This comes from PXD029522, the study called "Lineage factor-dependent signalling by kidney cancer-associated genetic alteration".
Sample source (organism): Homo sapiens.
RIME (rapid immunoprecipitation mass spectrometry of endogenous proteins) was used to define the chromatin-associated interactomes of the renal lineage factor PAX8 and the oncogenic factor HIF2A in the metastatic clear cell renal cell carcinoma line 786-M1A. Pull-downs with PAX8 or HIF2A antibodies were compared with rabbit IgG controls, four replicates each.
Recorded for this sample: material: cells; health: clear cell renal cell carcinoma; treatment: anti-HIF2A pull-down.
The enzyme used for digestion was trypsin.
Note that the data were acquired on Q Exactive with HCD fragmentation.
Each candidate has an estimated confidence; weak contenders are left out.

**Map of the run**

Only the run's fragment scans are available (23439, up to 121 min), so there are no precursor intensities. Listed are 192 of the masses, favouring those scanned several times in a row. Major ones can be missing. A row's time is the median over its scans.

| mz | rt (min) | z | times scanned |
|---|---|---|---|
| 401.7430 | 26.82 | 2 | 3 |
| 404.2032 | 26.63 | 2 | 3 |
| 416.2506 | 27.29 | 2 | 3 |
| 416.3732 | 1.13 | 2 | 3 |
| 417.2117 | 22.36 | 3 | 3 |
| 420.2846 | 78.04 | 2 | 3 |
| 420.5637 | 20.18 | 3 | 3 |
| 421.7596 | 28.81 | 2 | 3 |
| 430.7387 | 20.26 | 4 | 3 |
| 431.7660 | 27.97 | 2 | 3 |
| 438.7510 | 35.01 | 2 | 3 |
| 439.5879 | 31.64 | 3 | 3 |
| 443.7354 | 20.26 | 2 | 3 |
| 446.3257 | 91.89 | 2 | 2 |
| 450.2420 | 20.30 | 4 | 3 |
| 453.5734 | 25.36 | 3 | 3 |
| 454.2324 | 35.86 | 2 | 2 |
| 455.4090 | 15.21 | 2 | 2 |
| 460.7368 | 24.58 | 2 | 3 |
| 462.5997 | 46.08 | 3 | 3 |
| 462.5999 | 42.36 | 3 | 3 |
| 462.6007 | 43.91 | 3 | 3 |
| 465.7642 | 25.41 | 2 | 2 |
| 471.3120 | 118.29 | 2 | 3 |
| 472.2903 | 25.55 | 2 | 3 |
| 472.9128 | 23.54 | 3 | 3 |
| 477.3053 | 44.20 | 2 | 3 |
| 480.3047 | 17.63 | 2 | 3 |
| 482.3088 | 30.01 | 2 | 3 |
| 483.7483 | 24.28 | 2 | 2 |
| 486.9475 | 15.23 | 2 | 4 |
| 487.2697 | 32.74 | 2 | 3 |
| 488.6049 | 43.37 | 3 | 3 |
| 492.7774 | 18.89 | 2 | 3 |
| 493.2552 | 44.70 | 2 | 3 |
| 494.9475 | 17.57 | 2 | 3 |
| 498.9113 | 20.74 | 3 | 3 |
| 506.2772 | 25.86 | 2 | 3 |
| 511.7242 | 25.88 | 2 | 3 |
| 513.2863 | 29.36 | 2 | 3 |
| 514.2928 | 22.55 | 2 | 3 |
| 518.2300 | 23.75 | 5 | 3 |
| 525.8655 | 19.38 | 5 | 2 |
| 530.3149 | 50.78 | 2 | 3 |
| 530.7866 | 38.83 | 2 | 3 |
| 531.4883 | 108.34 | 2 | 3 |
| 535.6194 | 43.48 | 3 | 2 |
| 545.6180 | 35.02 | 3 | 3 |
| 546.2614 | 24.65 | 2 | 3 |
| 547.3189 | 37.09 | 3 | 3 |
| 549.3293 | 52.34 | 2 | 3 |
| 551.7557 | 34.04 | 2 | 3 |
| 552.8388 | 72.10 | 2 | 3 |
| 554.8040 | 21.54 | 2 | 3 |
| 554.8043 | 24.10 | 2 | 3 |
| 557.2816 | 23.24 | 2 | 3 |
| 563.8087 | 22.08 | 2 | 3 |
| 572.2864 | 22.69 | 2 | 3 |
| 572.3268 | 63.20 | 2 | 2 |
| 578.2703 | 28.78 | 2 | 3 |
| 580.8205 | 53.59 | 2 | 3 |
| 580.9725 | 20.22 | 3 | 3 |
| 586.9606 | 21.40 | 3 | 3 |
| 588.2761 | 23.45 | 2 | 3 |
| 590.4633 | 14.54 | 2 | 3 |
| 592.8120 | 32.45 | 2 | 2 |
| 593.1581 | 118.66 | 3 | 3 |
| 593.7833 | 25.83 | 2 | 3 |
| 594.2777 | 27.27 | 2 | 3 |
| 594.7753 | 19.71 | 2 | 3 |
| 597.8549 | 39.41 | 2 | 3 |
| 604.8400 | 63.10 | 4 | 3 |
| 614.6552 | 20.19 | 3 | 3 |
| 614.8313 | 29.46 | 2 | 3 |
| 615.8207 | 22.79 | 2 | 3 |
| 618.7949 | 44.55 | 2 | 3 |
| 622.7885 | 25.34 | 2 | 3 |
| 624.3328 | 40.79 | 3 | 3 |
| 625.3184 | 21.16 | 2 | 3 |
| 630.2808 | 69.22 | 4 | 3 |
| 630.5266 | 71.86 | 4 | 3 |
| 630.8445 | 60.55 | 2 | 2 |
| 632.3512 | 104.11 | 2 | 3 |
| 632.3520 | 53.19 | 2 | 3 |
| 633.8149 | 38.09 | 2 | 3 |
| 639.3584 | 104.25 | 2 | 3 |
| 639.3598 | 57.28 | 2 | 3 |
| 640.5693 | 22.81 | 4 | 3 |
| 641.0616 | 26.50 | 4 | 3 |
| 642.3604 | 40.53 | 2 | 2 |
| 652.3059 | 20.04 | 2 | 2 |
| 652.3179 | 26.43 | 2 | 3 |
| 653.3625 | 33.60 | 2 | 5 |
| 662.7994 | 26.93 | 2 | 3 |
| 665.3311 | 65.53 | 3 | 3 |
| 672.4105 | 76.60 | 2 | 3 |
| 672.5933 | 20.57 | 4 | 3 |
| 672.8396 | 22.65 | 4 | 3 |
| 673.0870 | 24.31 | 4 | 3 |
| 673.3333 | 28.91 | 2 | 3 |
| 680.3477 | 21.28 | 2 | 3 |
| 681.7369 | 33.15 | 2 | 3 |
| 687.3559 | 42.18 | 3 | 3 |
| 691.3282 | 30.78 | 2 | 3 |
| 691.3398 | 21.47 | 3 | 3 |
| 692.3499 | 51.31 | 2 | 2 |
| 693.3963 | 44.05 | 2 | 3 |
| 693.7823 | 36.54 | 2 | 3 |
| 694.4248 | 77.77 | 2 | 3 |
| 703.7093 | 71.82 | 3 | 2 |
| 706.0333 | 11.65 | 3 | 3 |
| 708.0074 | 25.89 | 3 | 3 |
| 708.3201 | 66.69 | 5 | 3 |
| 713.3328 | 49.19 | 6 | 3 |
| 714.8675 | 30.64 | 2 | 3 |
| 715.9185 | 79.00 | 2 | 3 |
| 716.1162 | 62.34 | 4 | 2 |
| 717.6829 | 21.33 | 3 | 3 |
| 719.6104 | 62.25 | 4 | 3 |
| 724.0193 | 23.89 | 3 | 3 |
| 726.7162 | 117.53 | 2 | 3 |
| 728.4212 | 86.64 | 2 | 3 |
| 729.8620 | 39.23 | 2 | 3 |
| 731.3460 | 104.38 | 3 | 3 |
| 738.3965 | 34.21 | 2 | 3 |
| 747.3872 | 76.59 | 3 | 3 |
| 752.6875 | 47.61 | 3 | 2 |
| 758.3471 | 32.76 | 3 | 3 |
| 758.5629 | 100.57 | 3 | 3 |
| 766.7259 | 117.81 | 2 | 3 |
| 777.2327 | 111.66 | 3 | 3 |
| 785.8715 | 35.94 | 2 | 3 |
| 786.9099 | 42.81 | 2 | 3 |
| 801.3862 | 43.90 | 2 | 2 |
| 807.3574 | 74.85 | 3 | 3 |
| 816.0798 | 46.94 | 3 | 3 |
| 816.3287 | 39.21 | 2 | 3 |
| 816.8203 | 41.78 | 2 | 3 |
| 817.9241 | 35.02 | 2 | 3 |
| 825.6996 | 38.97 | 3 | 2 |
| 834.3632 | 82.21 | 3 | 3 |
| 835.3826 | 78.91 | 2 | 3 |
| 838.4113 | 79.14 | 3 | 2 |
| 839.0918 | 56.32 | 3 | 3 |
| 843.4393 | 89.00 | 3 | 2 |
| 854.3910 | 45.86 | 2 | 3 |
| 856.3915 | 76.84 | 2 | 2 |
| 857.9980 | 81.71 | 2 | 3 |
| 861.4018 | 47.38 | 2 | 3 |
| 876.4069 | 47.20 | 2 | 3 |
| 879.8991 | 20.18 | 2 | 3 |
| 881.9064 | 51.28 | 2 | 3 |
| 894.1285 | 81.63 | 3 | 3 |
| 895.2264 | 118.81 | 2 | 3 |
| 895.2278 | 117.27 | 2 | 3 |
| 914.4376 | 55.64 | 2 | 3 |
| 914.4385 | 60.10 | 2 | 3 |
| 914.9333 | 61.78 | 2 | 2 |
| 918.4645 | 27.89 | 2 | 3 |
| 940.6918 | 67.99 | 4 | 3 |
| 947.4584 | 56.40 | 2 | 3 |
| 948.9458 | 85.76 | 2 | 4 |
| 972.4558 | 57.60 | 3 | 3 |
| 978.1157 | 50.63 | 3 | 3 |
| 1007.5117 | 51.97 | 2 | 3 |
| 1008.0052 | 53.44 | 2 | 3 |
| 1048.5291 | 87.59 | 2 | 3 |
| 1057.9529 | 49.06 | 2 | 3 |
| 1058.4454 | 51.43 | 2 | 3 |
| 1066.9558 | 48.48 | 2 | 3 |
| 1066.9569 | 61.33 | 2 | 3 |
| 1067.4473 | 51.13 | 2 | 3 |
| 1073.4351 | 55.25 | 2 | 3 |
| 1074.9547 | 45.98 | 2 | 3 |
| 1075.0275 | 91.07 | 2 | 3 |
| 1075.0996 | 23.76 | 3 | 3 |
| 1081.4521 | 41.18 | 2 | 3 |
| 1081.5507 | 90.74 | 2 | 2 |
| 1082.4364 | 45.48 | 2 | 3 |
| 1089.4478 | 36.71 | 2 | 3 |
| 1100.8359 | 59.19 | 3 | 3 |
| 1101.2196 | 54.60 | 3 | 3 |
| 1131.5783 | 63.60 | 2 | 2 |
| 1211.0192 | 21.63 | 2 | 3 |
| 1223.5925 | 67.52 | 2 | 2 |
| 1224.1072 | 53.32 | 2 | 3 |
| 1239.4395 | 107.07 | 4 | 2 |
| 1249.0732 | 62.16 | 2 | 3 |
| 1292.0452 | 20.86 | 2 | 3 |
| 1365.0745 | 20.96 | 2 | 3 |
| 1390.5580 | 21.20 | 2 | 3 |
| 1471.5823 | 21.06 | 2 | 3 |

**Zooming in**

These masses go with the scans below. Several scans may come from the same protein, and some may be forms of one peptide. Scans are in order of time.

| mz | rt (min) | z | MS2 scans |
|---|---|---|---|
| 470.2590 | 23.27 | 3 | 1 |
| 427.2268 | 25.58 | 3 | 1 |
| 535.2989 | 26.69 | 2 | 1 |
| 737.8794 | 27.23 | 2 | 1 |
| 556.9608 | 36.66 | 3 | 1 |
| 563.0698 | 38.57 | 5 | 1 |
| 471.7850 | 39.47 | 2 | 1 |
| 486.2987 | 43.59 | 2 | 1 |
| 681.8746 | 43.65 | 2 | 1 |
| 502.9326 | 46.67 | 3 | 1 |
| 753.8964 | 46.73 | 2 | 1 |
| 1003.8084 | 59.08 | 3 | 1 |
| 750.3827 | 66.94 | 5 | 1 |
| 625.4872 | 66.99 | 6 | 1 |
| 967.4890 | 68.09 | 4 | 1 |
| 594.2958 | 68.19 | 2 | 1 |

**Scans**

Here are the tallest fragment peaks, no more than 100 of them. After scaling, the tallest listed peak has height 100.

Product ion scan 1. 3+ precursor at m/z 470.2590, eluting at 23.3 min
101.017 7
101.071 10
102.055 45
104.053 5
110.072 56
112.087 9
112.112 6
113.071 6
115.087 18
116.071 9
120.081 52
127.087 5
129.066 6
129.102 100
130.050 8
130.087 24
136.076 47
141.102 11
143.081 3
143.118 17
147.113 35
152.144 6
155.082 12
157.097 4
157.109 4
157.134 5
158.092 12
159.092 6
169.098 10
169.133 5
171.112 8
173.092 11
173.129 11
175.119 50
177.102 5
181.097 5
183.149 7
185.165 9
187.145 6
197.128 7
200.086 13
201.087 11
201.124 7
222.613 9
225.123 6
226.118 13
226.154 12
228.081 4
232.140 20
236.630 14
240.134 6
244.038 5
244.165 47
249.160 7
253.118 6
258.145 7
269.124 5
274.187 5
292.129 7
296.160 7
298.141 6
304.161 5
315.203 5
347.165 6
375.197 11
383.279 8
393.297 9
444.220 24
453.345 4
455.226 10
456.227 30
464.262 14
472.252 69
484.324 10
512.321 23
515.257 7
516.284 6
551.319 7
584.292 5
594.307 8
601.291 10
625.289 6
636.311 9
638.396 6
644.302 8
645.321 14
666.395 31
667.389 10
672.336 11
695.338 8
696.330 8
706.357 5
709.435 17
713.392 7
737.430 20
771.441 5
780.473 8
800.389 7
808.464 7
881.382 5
Proposed peptide: RLLEPGAAEPAER
Probability: 0.99
Alternatives: none
Source protein: Ankyrin repeat and SAM domain-containing protein 6 (ANKS6, Q68DC2)
Fragment assignments: 102.055 Imm-E | 112.087 Imm-R-NH3 | 127.087 b2-NH3++ | 157.109 y1-H2O | 158.092 y1-NH3 | 175.119 y1 | 226.118 PGA internal | 236.630 y4++ | 298.141 AEP internal | 304.161 y2 | 375.197 y3 | 383.279 b3 | 455.226 y4-NH3 | 464.262 precursor-H2O+++ | 472.252 y4 | 484.324 a4 | 512.321 b4 | 601.291 y5 | 638.396 a6 | 666.395 b6 | 672.336 y6 | 709.435 a7 | 737.430 b7 | 780.473 a8 | 800.389 y8 | 808.464 b8

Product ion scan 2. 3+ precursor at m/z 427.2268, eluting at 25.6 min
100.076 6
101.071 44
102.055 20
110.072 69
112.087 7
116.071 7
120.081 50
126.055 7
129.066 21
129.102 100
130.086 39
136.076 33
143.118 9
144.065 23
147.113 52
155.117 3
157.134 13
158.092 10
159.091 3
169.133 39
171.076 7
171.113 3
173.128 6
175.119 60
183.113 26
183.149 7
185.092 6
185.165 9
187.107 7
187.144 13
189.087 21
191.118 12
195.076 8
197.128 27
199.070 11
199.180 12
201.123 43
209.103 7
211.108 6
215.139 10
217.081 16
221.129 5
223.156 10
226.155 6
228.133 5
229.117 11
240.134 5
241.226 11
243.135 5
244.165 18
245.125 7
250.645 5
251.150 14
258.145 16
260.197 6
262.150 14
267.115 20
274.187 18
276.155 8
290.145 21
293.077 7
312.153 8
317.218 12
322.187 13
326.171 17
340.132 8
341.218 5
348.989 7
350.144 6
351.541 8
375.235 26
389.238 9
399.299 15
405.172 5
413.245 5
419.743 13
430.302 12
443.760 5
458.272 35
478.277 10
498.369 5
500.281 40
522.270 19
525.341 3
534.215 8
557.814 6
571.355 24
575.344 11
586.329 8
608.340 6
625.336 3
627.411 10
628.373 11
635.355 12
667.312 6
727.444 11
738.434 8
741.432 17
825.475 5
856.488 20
Proposed peptide: GANPDHLSVLEK
Probability: 0.99
Alternatives: none
Source protein: Ankyrin repeat and SAM domain-containing protein 6 (ANKS6, Q68DC2)
Fragment assignments: 101.071 a2 | 102.055 Imm-E | 110.072 Imm-H | 129.066 b2 | 129.102 y1-H2O | 130.086 y1-NH3 | 147.113 y1 | 258.145 y2-H2O | 276.155 y2 | 389.238 y3 | 413.245 y7++ | 575.344 y5 | 825.475 y7

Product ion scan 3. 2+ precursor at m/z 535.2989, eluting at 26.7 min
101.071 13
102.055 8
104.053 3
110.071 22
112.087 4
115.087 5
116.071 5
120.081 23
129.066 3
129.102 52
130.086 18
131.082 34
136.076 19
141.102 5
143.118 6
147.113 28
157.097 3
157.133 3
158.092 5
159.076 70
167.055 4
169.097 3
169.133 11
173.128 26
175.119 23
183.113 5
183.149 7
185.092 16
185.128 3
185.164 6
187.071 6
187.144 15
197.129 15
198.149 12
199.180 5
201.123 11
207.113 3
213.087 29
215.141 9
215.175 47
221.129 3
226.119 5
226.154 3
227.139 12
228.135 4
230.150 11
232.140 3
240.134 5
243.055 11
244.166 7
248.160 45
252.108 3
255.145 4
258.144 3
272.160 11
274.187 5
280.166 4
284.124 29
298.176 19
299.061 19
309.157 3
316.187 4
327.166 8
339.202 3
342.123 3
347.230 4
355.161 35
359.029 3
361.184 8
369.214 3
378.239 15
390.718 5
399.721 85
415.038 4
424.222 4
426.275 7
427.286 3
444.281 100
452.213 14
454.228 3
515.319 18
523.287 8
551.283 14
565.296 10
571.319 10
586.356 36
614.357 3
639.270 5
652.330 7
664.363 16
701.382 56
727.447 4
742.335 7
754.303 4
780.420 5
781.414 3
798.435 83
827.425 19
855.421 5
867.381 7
Proposed peptide: SALPDAAPVTK
Probability: 0.99
Alternatives: none
Source protein: Ankyrin repeat and SAM domain-containing protein 6 (ANKS6, Q68DC2)
Fragment assignments: 129.102 y1-H2O | 130.086 y1-NH3 | 131.082 a2 | 141.102 AP-CO internal | 147.113 y1 | 157.133 AL-CO internal | 159.076 b2 | 169.097 AP internal | 169.133 PV-CO internal | 173.128 VT-CO internal | 183.113 VT-H2O internal | 185.092 PD-CO internal | 185.128 AL internal | 187.071 DA internal | 197.129 PV internal | 201.123 VT internal | 213.087 PD internal | 230.150 y2-H2O | 240.134 AAP internal | 244.166 a3 | 248.160 y2 | 272.160 b3 | 280.166 PVT-H2O internal | 284.124 PDA internal | 298.176 PVT internal | 339.202 AAPV internal | 347.230 y3 | 355.161 PDAA internal | 369.214 b4 | 390.718 y8-H2O++ | 399.721 y8++ | 426.275 y4-H2O | 444.281 y4 | 452.213 PDAAP internal | 515.319 y5 | 551.283 PDAAPV internal | 586.356 y6 | 701.382 y7 | 780.420 y8-H2O | 781.414 y8-NH3 | 798.435 y8

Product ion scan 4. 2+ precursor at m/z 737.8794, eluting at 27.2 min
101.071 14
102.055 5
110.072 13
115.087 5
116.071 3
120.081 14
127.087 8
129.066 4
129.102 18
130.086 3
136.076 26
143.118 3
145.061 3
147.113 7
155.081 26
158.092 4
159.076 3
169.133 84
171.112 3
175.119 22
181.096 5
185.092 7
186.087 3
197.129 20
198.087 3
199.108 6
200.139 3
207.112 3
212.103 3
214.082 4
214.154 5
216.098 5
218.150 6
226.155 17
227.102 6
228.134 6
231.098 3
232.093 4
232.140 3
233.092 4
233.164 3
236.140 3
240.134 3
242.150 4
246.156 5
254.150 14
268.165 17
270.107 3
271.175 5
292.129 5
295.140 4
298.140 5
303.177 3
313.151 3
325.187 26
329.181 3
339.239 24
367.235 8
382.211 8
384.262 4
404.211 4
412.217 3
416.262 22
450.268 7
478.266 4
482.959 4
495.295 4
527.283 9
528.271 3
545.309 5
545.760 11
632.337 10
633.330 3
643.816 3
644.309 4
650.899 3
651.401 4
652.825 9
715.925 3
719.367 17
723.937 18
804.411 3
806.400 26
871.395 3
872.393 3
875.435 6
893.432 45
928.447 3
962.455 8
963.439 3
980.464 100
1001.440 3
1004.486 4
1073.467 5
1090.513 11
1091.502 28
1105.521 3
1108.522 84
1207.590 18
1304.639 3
Proposed peptide: LGPVQSSSSSEGLAR
Probability: 0.99
Alternatives: none
Source protein: Ankyrin repeat and SAM domain-containing protein 3 (ANKS3, Q6ZW76)
Fragment assignments: 101.071 Imm-Q | 102.055 Imm-E | 127.087 GP-CO internal | 143.118 a2 | 155.081 GP internal | 158.092 y1-NH3 | 169.133 PV-CO internal | 171.112 b2 | 175.119 y1 | 197.129 PV internal | 198.087 QS-H2O internal | 200.139 VQ-CO internal | 216.098 QS internal | 228.134 VQ internal | 242.150 GLA internal | 246.156 y2 | 254.150 GPV internal | 268.165 b3 | 325.187 PVQ internal | 339.239 a4 | 367.235 b4 | 382.211 GPVQ internal | 412.217 PVQS internal | 416.262 y4 | 478.266 b5-NH3 | 495.295 b5 | 545.309 y5 | 545.760 y11-H2O++ | 632.337 y6 | 643.816 y13-H2O++ | 644.309 y13-NH3++ | 652.825 y13++ | 719.367 y7 | 806.400 y8 | 893.432 y9 | 962.455 y10-H2O | 963.439 y10-NH3 | 980.464 y10 | 1090.513 y11-H2O | 1091.502 y11-NH3 | 1108.522 y11 | 1207.590 y12 | 1304.639 y13

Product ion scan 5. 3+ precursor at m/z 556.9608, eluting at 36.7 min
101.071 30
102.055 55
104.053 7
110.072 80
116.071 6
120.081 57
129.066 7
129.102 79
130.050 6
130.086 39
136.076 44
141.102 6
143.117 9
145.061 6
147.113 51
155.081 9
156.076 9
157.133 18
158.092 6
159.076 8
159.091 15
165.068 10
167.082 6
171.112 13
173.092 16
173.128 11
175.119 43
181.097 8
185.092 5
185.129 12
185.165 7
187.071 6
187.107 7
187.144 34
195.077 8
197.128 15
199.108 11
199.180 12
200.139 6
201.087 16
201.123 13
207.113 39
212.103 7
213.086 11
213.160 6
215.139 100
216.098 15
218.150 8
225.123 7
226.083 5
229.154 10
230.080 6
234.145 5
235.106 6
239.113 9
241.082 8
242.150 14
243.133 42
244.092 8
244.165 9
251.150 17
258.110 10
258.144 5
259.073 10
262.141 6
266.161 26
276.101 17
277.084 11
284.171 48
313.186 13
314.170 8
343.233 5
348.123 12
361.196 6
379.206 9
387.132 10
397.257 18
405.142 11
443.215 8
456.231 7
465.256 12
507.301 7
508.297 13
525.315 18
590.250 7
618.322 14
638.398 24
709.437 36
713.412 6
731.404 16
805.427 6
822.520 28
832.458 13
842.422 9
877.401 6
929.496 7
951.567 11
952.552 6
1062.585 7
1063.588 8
Proposed peptide: LEAEM[Oxidation]QELAIQLHK
Probability: 0.99
Alternatives: none
Source protein: Ankyrin repeat and SAM domain-containing protein 3 (ANKS3, Q6ZW76)
Fragment assignments: 101.071 Imm-Q | 102.055 Imm-E | 104.053 Imm-M | 110.072 Imm-H | 129.102 y1-H2O | 130.086 y1-NH3 | 147.113 y1 | 215.139 a2 | 225.123 b2-H2O | 243.133 b2 | 266.161 y2-H2O | 284.171 y2 | 313.186 AIQ internal | 314.170 b3 | 348.123 AEM[Oxidation] internal | 379.206 QLH internal | 387.132 EM[Oxidation]Q-H2O internal | 397.257 y3 | 405.142 EM[Oxidation]Q internal | 443.215 b4 | 507.301 y4-H2O | 525.315 y4 | 590.250 b5 | 638.398 y5 | 709.437 y6 | 822.520 y7 | 951.567 y8 | 1062.585 y9-NH3 | 1063.588 y9-NH3 isotope

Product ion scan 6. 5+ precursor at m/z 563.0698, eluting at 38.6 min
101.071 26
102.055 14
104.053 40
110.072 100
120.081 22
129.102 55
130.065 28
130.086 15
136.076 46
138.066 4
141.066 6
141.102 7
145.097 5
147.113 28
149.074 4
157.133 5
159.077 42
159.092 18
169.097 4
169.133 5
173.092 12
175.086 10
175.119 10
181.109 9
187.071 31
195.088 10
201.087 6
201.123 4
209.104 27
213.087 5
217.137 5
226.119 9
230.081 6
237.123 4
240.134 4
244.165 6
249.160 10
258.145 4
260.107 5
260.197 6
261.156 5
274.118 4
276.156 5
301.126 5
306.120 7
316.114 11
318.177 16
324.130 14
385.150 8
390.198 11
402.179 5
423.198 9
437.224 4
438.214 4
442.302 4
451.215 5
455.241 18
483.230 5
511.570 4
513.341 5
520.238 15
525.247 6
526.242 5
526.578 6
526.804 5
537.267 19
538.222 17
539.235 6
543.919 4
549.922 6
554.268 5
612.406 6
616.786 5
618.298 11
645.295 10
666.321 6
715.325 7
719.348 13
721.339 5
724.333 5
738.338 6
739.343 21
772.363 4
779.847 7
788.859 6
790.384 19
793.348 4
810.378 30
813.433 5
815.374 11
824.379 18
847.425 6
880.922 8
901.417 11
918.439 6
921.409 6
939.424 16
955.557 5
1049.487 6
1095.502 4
Proposed peptide: HADVDKQDSVHGWTALMQATYHGNK at M+2
Probability: 0.99
Alternatives: none
Source protein: Ankyrin repeat and SAM domain-containing protein 6 (ANKS6, Q68DC2)
Fragment assignments: 101.071 Imm-Q | 104.053 Imm-M | 110.072 Imm-H | 129.102 y1-H2O | 130.086 y1-NH3 | 136.076 Imm-Y | 145.097 TA-CO internal | 147.113 y1 | 159.077 AD-CO internal | 159.092 Imm-W | 173.092 TA internal | 181.109 a2 | 187.071 AD internal | 195.088 HG internal | 209.104 b2 | 260.107 MQ internal | 261.156 y2 | 306.120 b3-H2O | 318.177 y3 | 324.130 b3 | 402.179 TYH internal | 423.198 b4 | 437.224 y4-H2O | 438.214 y4-NH3 | 451.215 y8-NH3++ | 455.241 y4 | 525.247 y9++ | 526.242 b14+++ | 526.578 b14+++ isotope | 538.222 b5 | 549.922 b15+++ | 616.786 b11++ | 618.298 y5 | 645.295 b12++ | 666.321 b6 | 719.348 y6 | 738.338 b13++ | 779.847 b14-H2O++ | 788.859 b14++ | 790.384 y7 | 815.374 b15-H2O++ | 824.379 b15++ | 880.922 b16++ | 901.417 y8-NH3 | 918.439 y8 | 1049.487 y9 | 1095.502 b10

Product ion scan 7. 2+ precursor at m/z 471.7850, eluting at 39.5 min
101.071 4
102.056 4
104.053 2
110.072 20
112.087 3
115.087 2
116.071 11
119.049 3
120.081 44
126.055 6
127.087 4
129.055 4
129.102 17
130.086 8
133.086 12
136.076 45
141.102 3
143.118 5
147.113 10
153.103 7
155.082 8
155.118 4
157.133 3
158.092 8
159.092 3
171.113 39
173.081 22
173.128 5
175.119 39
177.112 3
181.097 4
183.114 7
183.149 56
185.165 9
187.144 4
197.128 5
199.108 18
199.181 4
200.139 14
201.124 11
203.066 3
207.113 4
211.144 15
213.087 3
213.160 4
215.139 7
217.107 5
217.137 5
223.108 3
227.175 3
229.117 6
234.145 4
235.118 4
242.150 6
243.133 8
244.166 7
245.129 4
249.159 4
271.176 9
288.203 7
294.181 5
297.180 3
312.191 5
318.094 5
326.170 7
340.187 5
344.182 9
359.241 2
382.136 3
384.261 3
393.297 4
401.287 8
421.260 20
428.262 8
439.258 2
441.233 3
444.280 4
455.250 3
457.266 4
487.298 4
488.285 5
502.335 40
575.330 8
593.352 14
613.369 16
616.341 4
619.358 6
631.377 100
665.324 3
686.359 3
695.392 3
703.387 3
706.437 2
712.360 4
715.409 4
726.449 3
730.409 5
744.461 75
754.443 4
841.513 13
Proposed peptide: TPIETLIR
Probability: 0.99
Alternatives: none
Source protein: COUP transcription factor 2 (NR2F2, P24468) (or a close relative)
Fragment assignments: 102.056 Imm-E | 112.087 Imm-R-NH3 | 158.092 y1-NH3 | 171.113 a2 | 175.119 y1 | 181.097 b2-H2O | 183.149 PI-CO internal | 187.144 TL-CO internal | 197.128 TL-H2O internal | 199.108 b2 | 199.181 LI-CO internal | 211.144 PI internal | 215.139 TL internal | 227.175 LI internal | 243.133 IE internal | 271.176 y2-NH3 | 288.203 y2 | 294.181 b3-H2O | 312.191 b3 | 326.170 IET-H2O internal | 340.187 PIE internal | 344.182 IET internal | 384.261 y3-NH3 | 401.287 y3 | 421.260 y7++ | 441.233 b4 | 457.266 IETL internal | 502.335 y4 | 613.369 y5-H2O | 631.377 y5 | 726.449 y6-H2O | 744.461 y6 | 841.513 y7

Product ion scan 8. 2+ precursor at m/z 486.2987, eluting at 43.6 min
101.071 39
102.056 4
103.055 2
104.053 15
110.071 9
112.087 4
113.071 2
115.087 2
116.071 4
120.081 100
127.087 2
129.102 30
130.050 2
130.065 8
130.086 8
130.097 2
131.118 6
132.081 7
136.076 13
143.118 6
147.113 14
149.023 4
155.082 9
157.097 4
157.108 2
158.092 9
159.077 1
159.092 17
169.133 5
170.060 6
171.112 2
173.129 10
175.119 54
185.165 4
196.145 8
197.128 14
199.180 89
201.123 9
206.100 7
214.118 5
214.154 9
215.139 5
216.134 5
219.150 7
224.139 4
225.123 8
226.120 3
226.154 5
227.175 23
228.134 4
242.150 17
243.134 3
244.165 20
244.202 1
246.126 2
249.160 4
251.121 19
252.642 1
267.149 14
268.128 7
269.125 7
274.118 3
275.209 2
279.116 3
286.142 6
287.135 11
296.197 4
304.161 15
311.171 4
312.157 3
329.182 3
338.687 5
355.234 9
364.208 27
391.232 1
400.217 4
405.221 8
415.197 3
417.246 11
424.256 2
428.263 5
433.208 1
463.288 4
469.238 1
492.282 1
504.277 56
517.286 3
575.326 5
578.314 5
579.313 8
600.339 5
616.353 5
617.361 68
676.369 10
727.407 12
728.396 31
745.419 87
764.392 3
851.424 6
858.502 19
Proposed peptide: LLQLSLER
Probability: 0.98
Alternatives: none
Source protein: Angiomotin-like protein 2 (AMOTL2, Q9Y2J4) (or a close relative)
Fragment assignments: 101.071 Imm-Q | 102.056 Imm-E | 112.087 Imm-R-NH3 | 157.108 y1-H2O | 158.092 y1-NH3 | 173.129 LS-CO internal | 175.119 y1 | 199.180 a2 | 201.123 LS internal | 214.154 LQ-CO internal | 215.139 LE-CO internal | 225.123 LE-H2O internal | 227.175 b2 | 242.150 LQ internal | 243.134 LE internal | 252.642 y4++ | 287.135 y2-NH3 | 304.161 y2 | 311.171 QLS-H2O internal | 329.182 QLS internal | 355.234 b3 | 364.208 y6-H2O++ | 400.217 y3-NH3 | 417.246 y3 | 504.277 y4 | 600.339 y5-NH3 | 617.361 y5 | 727.407 y6-H2O | 728.396 y6-NH3 | 745.419 y6 | 858.502 y7
Probably co-isolated: MFVGGLSWDTSKK (3+, m/z 485.92): 147.113 y1 | 275.209 y2 | 279.116 b2 | 463.288 y4 | 578.314 y5 | 764.392 y6 | 851.424 y7

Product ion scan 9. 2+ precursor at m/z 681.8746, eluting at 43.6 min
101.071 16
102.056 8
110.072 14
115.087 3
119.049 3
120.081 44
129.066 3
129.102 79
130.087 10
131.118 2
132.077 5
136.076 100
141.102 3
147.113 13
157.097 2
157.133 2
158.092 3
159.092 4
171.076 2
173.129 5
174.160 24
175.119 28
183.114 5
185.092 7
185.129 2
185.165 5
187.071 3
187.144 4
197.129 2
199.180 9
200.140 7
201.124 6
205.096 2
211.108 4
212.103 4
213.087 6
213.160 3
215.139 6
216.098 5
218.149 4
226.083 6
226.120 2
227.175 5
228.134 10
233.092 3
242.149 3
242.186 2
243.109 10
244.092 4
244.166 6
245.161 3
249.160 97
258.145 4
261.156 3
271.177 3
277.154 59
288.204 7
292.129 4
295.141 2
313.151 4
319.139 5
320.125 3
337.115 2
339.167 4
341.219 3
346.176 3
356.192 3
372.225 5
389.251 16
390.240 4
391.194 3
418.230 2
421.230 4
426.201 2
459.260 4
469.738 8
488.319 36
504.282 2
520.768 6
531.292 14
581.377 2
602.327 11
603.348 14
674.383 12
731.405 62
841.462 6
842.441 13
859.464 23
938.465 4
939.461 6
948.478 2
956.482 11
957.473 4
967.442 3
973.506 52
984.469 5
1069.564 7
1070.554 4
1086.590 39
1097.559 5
Proposed peptide: YLLNQGADVTLR
Probability: 0.99
Alternatives: none
Source protein: Ankyrin repeat and SAM domain-containing protein 6 (ANKS6, Q68DC2)
Fragment assignments: 101.071 Imm-Q | 129.066 GA internal | 136.076 Imm-Y | 158.092 y1-NH3 | 173.129 VT-CO internal | 175.119 y1 | 183.114 VT-H2O internal | 187.071 AD internal | 187.144 TL-CO internal | 197.129 TL-H2O internal | 199.180 LL-CO internal | 200.140 LN-CO internal | 201.124 VT internal | 215.139 TL internal | 227.175 LL internal | 228.134 LN internal | 243.109 NQ internal | 244.092 GAD internal | 249.160 a2 | 271.177 y2-NH3 | 277.154 b2 | 288.204 y2 | 341.219 LLN internal | 356.192 LNQ internal | 372.225 b3-H2O | 389.251 y3 | 390.240 b3 | 421.230 y8-H2O++ | 488.319 y4 | 504.282 b4 | 603.348 y5 | 674.383 y6 | 731.405 y7 | 842.441 y8-NH3 | 859.464 y8 | 956.482 b9-H2O | 957.473 b9-NH3 | 973.506 y9 | 1069.564 y10-NH3 | 1086.590 y10

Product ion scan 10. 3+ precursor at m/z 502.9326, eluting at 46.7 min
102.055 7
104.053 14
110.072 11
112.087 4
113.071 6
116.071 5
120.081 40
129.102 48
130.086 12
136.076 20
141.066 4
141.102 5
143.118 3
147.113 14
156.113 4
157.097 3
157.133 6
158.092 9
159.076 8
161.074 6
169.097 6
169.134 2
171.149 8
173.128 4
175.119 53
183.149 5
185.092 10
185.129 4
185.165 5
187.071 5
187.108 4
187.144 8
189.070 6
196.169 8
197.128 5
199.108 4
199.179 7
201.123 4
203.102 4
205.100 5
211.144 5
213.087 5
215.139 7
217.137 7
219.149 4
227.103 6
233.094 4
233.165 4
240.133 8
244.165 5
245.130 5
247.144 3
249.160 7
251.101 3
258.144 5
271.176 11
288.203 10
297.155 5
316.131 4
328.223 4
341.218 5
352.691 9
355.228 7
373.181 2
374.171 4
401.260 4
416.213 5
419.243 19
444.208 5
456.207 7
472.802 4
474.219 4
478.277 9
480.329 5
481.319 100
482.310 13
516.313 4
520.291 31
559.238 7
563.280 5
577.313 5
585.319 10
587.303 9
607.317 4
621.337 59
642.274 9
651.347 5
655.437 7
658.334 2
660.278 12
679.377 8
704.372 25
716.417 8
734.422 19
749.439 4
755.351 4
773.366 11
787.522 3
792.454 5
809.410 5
Proposed peptide: GEKEDTLLTTMLR
Probability: 0.99
Alternatives: none
Source protein: Ankyrin repeat and SAM domain-containing protein 6 (ANKS6, Q68DC2)
Fragment assignments: 102.055 Imm-E | 104.053 Imm-M | 112.087 Imm-R-NH3 | 158.092 y1-NH3 | 159.076 a2 | 175.119 y1 | 187.071 b2 | 271.176 y2-NH3 | 288.203 y2 | 297.155 b3-H2O | 328.223 TLL internal | 416.213 a4 | 419.243 y3 | 444.208 b4 | 474.219 KEDT internal | 520.291 y4 | 559.238 b5 | 621.337 y5 | 642.274 b6-H2O | 660.278 b6 | 716.417 y6-H2O | 734.422 y6 | 755.351 b7-H2O | 773.366 b7

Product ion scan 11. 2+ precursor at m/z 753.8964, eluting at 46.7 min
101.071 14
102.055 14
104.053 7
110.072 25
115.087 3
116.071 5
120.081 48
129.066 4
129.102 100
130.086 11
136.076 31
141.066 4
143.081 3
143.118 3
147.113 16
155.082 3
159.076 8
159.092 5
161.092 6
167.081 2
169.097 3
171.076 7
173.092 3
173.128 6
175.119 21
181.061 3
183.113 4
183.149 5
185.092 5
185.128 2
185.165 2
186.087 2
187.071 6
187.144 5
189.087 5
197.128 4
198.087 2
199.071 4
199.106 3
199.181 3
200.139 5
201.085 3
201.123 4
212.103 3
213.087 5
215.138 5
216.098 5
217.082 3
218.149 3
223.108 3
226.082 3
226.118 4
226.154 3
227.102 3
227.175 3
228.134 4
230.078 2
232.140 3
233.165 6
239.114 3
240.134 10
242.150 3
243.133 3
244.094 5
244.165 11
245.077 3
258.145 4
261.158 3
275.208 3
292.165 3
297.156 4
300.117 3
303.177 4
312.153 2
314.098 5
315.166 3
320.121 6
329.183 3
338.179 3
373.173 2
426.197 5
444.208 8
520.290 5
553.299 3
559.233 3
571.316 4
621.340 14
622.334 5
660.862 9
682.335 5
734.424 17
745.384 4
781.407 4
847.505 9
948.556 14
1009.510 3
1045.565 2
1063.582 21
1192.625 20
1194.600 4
The same neutral mass as scan 10, in a different charge state and at about the same time. Shared peaks include scan 10's b2, b4, b5, y1, y4, y5 and y6.
Proposed peptide: GEKEDTLLTTMLR
Probability: 0.99
Alternatives: none
Source protein: Ankyrin repeat and SAM domain-containing protein 6 (ANKS6, Q68DC2)
Fragment assignments: 102.055 Imm-E | 104.053 Imm-M | 159.076 a2 | 175.119 y1 | 187.071 b2 | 297.156 b3-H2O | 315.166 b3 | 373.173 KED internal | 426.197 b4-H2O | 444.208 b4 | 520.290 y4 | 559.233 b5 | 621.340 y5 | 660.862 y11++ | 734.424 y6 | 745.384 precursor-NH3++ | 847.505 y7 | 948.556 y8 | 1045.565 y9-H2O | 1063.582 y9 | 1192.625 y10

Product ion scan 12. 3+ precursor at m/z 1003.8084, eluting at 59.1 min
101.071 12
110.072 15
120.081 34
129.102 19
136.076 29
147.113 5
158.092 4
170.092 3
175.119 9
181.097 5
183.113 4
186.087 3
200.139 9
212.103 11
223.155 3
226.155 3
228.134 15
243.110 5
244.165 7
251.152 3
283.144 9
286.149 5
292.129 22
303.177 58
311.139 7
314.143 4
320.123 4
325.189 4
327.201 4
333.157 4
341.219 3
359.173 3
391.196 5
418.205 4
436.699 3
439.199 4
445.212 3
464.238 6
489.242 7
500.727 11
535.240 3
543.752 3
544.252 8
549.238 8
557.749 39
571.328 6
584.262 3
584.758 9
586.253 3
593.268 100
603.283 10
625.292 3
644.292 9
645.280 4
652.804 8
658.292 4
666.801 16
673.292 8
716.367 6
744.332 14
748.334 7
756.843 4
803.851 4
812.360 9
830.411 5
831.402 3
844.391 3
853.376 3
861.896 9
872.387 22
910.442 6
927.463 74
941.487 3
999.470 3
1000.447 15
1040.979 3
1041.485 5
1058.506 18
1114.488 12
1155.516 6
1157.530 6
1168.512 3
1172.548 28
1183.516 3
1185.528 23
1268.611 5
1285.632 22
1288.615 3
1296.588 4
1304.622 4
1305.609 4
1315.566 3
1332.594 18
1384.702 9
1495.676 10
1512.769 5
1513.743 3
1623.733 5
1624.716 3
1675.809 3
Proposed peptide: no confident match

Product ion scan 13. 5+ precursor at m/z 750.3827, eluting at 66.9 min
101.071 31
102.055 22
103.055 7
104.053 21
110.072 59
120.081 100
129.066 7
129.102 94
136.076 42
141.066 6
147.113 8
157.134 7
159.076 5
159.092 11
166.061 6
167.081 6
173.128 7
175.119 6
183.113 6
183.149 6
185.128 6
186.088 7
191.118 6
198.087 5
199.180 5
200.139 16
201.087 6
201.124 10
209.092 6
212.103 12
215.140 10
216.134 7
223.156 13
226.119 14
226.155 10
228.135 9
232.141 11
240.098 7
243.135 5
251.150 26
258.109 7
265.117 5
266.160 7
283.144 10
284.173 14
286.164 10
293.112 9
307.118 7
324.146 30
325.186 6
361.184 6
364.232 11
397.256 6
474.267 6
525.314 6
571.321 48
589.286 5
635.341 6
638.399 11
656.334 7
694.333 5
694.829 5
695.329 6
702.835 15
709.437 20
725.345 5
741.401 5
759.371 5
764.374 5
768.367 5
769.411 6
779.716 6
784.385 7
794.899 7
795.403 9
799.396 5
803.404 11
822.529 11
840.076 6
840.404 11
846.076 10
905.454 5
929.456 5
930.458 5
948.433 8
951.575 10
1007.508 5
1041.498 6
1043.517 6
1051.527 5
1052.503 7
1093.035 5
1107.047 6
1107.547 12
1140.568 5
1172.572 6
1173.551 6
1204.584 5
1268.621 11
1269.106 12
Proposed peptide: WHSSARPPGDALELAYADRLEAEMQELAIQLHK at M+2
Probability: 0.85
Alternatives: something else (0.15)
Source protein: Ankyrin repeat and SAM domain-containing protein 3 (ANKS3, Q6ZW76)
Fragment assignments: 101.071 Imm-Q | 102.055 Imm-E | 104.053 Imm-M | 110.072 Imm-H | 129.102 y1-H2O | 136.076 Imm-Y | 147.113 y1 | 159.092 Imm-W | 266.160 y2-H2O | 284.173 y2 | 324.146 b2 | 397.256 y3 | 525.314 y4 | 638.399 y5 | 694.333 b13-NH3++ | 694.829 b13-NH3++ isotope | 695.329 b13-NH3++ 2nd isotope | 702.835 b13++ | 709.437 y6 | 725.345 b6 | 759.371 b14++ | 794.899 b15++ | 795.403 b15++ isotope | 822.529 y7 | 846.076 b23+++ | 951.575 y8 | 1268.621 b23++

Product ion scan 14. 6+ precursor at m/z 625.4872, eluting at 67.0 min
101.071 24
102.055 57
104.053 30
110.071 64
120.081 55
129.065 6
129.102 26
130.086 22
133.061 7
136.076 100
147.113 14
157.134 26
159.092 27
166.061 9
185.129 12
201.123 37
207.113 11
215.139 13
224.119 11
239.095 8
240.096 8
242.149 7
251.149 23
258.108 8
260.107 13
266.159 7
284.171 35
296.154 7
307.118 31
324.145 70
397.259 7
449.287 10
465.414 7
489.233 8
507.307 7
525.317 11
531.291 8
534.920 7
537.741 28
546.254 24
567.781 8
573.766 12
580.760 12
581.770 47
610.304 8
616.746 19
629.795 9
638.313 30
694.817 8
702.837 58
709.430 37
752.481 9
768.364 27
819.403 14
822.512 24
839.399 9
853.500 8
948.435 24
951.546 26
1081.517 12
Proposed peptide: WHSSARPPGDALELAYADRLEAEMQELAIQLHK at M+2
Probability: 0.90
Alternatives: none
Source protein: Ankyrin repeat and SAM domain-containing protein 3 (ANKS3, Q6ZW76)
Fragment assignments: 101.071 Imm-Q | 102.055 Imm-E | 104.053 Imm-M | 110.071 Imm-H | 129.102 y1-H2O | 130.086 y1-NH3 | 136.076 Imm-Y | 147.113 y1 | 157.134 AL-CO internal | 159.092 Imm-W | 185.129 AL internal | 240.096 QE-H2O internal | 242.149 IQ internal | 251.149 LH internal | 258.108 QE internal | 260.107 MQ internal | 266.159 y2-H2O | 284.171 y2 | 296.154 a2 | 324.145 b2 | 397.259 y3 | 525.317 y4 | 537.741 b10-NH3++ | 546.254 b10++ | 581.770 b11++ | 629.795 b12-NH3++ | 638.313 b12++ | 702.837 b13++ | 709.430 y6 | 822.512 y7 | 951.546 y8

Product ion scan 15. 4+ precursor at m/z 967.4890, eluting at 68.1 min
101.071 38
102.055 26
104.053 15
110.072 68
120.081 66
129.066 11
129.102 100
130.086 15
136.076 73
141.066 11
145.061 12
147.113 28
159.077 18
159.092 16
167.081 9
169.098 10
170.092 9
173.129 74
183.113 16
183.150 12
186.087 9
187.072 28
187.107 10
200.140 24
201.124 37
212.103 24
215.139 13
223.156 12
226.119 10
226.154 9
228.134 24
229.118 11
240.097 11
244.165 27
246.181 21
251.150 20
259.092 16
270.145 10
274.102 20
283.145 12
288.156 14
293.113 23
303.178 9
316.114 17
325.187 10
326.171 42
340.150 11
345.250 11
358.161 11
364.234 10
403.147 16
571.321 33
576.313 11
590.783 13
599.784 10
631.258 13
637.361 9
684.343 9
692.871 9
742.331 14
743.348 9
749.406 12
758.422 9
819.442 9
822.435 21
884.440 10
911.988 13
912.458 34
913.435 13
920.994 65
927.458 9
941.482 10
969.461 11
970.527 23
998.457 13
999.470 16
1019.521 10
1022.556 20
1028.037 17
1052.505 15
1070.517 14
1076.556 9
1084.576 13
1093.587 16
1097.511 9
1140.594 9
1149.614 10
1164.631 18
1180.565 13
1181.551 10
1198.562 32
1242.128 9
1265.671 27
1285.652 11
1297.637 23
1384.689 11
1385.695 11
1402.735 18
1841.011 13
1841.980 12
Proposed peptide: SLSMWHGLGTQVSGEELDVPLDLHTAASIGQYEVVK
Probability: 0.99
Alternatives: none
Source protein: Ankyrin repeat and SAM domain-containing protein 3 (ANKS3, Q6ZW76)
Fragment assignments: 101.071 Imm-Q | 102.055 Imm-E | 104.053 Imm-M | 110.072 Imm-H | 129.102 y1-H2O | 130.086 y1-NH3 | 136.076 Imm-Y | 141.066 GT-H2O internal | 145.061 SG internal | 147.113 y1 | 159.077 GT internal | 159.092 Imm-W | 169.098 VS-H2O internal | 173.129 y3++ | 183.113 b2-H2O | 186.087 GQ internal | 187.072 GE internal | 187.107 VS internal | 200.140 QV-CO internal | 201.124 b2 | 223.156 LH-CO internal | 228.134 QV internal | 229.118 LD internal | 246.181 y2 | 251.150 LH internal | 259.092 EE internal | 270.145 b3-H2O | 274.102 SGE internal | 288.156 b3 | 293.113 YE internal | 316.114 GEE internal | 326.171 PLD internal | 340.150 ELD-H2O internal | 345.250 y3 | 358.161 ELD internal | 403.147 SGEE internal | 576.313 PLDLH internal | 590.783 b11-H2O++ | 599.784 b11++ | 637.361 y5 | 692.871 y13-H2O++ | 742.331 b6 | 749.406 y14-H2O++ | 758.422 y14++ | 822.435 y7 | 911.988 y17-H2O++ | 920.994 y17++ | 969.461 b9 | 970.527 y18++ | 1019.521 y19-NH3++ | 1022.556 y9 | 1028.037 y19++ | 1052.505 b10-H2O | 1070.517 b10 | 1076.556 y10-NH3 | 1084.576 y20++ | 1093.587 y10 | 1140.594 y21-NH3++ | 1164.631 y11 | 1180.565 b11-H2O | 1181.551 b11-NH3 | 1198.562 b11 | 1242.128 y23++ | 1265.671 y12 | 1285.652 y24++ | 1297.637 b12 | 1385.695 y13-NH3 | 1402.735 y13

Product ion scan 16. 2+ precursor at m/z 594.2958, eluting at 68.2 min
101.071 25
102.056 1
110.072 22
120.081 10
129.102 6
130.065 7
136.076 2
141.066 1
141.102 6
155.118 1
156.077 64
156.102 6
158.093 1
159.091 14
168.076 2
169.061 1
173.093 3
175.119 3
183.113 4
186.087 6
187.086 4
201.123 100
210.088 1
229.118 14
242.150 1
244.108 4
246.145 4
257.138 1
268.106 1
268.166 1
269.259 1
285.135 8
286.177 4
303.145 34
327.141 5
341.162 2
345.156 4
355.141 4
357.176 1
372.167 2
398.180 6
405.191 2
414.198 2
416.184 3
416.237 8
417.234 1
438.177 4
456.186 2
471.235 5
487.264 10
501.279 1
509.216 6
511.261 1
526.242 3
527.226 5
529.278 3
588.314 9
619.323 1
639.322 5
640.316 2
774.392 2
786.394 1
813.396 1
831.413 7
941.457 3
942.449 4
Proposed peptide: DIQGWTALFH
Probability: 0.99
Alternatives: none
Source protein: Ankyrin repeat and SAM domain-containing protein 3 (ANKS3, Q6ZW76)
Fragment assignments: 101.071 Imm-Q | 110.072 Imm-H | 120.081 Imm-F | 156.077 y1 | 158.093 QG-CO internal | 159.091 Imm-W | 173.093 TA internal | 186.087 QG internal | 201.123 a2 | 229.118 b2 | 242.150 IQ internal | 244.108 GW internal | 268.166 TAL-H2O internal | 285.135 y2-H2O | 286.177 TAL internal | 303.145 y2 | 345.156 GWT internal | 357.176 b3 | 372.167 QGW internal | 414.198 b4 | 471.235 y8-H2O++ | 487.264 y4 | 588.314 y5 | 774.392 y6 | 813.396 y7-H2O | 831.413 y7 | 941.457 y8-H2O | 942.449 y8-NH3

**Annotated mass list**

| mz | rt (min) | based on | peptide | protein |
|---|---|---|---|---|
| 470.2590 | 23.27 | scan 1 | RLLEPGAAEPAER | ANKS6 |
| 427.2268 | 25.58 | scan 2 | GANPDHLSVLEK | ANKS6 |
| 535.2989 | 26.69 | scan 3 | SALPDAAPVTK | ANKS6 |
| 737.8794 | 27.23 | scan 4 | LGPVQSSSSSEGLAR | ANKS3 |
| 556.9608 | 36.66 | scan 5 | LEAEM[Oxidation]QELAIQLHK | ANKS3 |
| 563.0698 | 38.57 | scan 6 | HADVDKQDSVHGWTALMQATYHGNK at M+2 | ANKS6 |
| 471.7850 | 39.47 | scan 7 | TPIETLIR | NR2F2 (or a close relative) |
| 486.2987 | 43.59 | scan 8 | LLQLSLER | AMOTL2 (or a close relative) |
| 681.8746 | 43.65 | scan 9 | YLLNQGADVTLR | ANKS6 |
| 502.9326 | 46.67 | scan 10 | GEKEDTLLTTMLR | ANKS6 |
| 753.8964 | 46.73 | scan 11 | GEKEDTLLTTMLR | ANKS6 |
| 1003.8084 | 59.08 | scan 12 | unassigned | - |
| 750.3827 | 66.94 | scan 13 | WHSSARPPGDALELAYADRLEAEMQELAIQLHK at M+2 | ANKS3 |
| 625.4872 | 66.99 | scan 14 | WHSSARPPGDALELAYADRLEAEMQELAIQLHK at M+2 | ANKS3 |
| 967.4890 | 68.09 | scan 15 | SLSMWHGLGTQVSGEELDVPLDLHTAASIGQYEVVK | ANKS3 |
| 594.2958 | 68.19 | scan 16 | DIQGWTALFH | ANKS3 |

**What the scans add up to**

- Scans 1, 2, 3, 6, 9, 10 and 11: 6 peptides of Ankyrin repeat and SAM domain-containing protein 6 (ANKS6, Q68DC2). These scans cover residues 27-39, 248-259, 349-373, 378-389, 510-520 and 529-541 of its 871 residues.
- Scans 4, 5, 13, 14, 15 and 16: 5 peptides of Ankyrin repeat and SAM domain-containing protein 3 (ANKS3, Q6ZW76). These scans cover residues 17-52, 132-141, 345-359 and 485-517 of its 656 residues.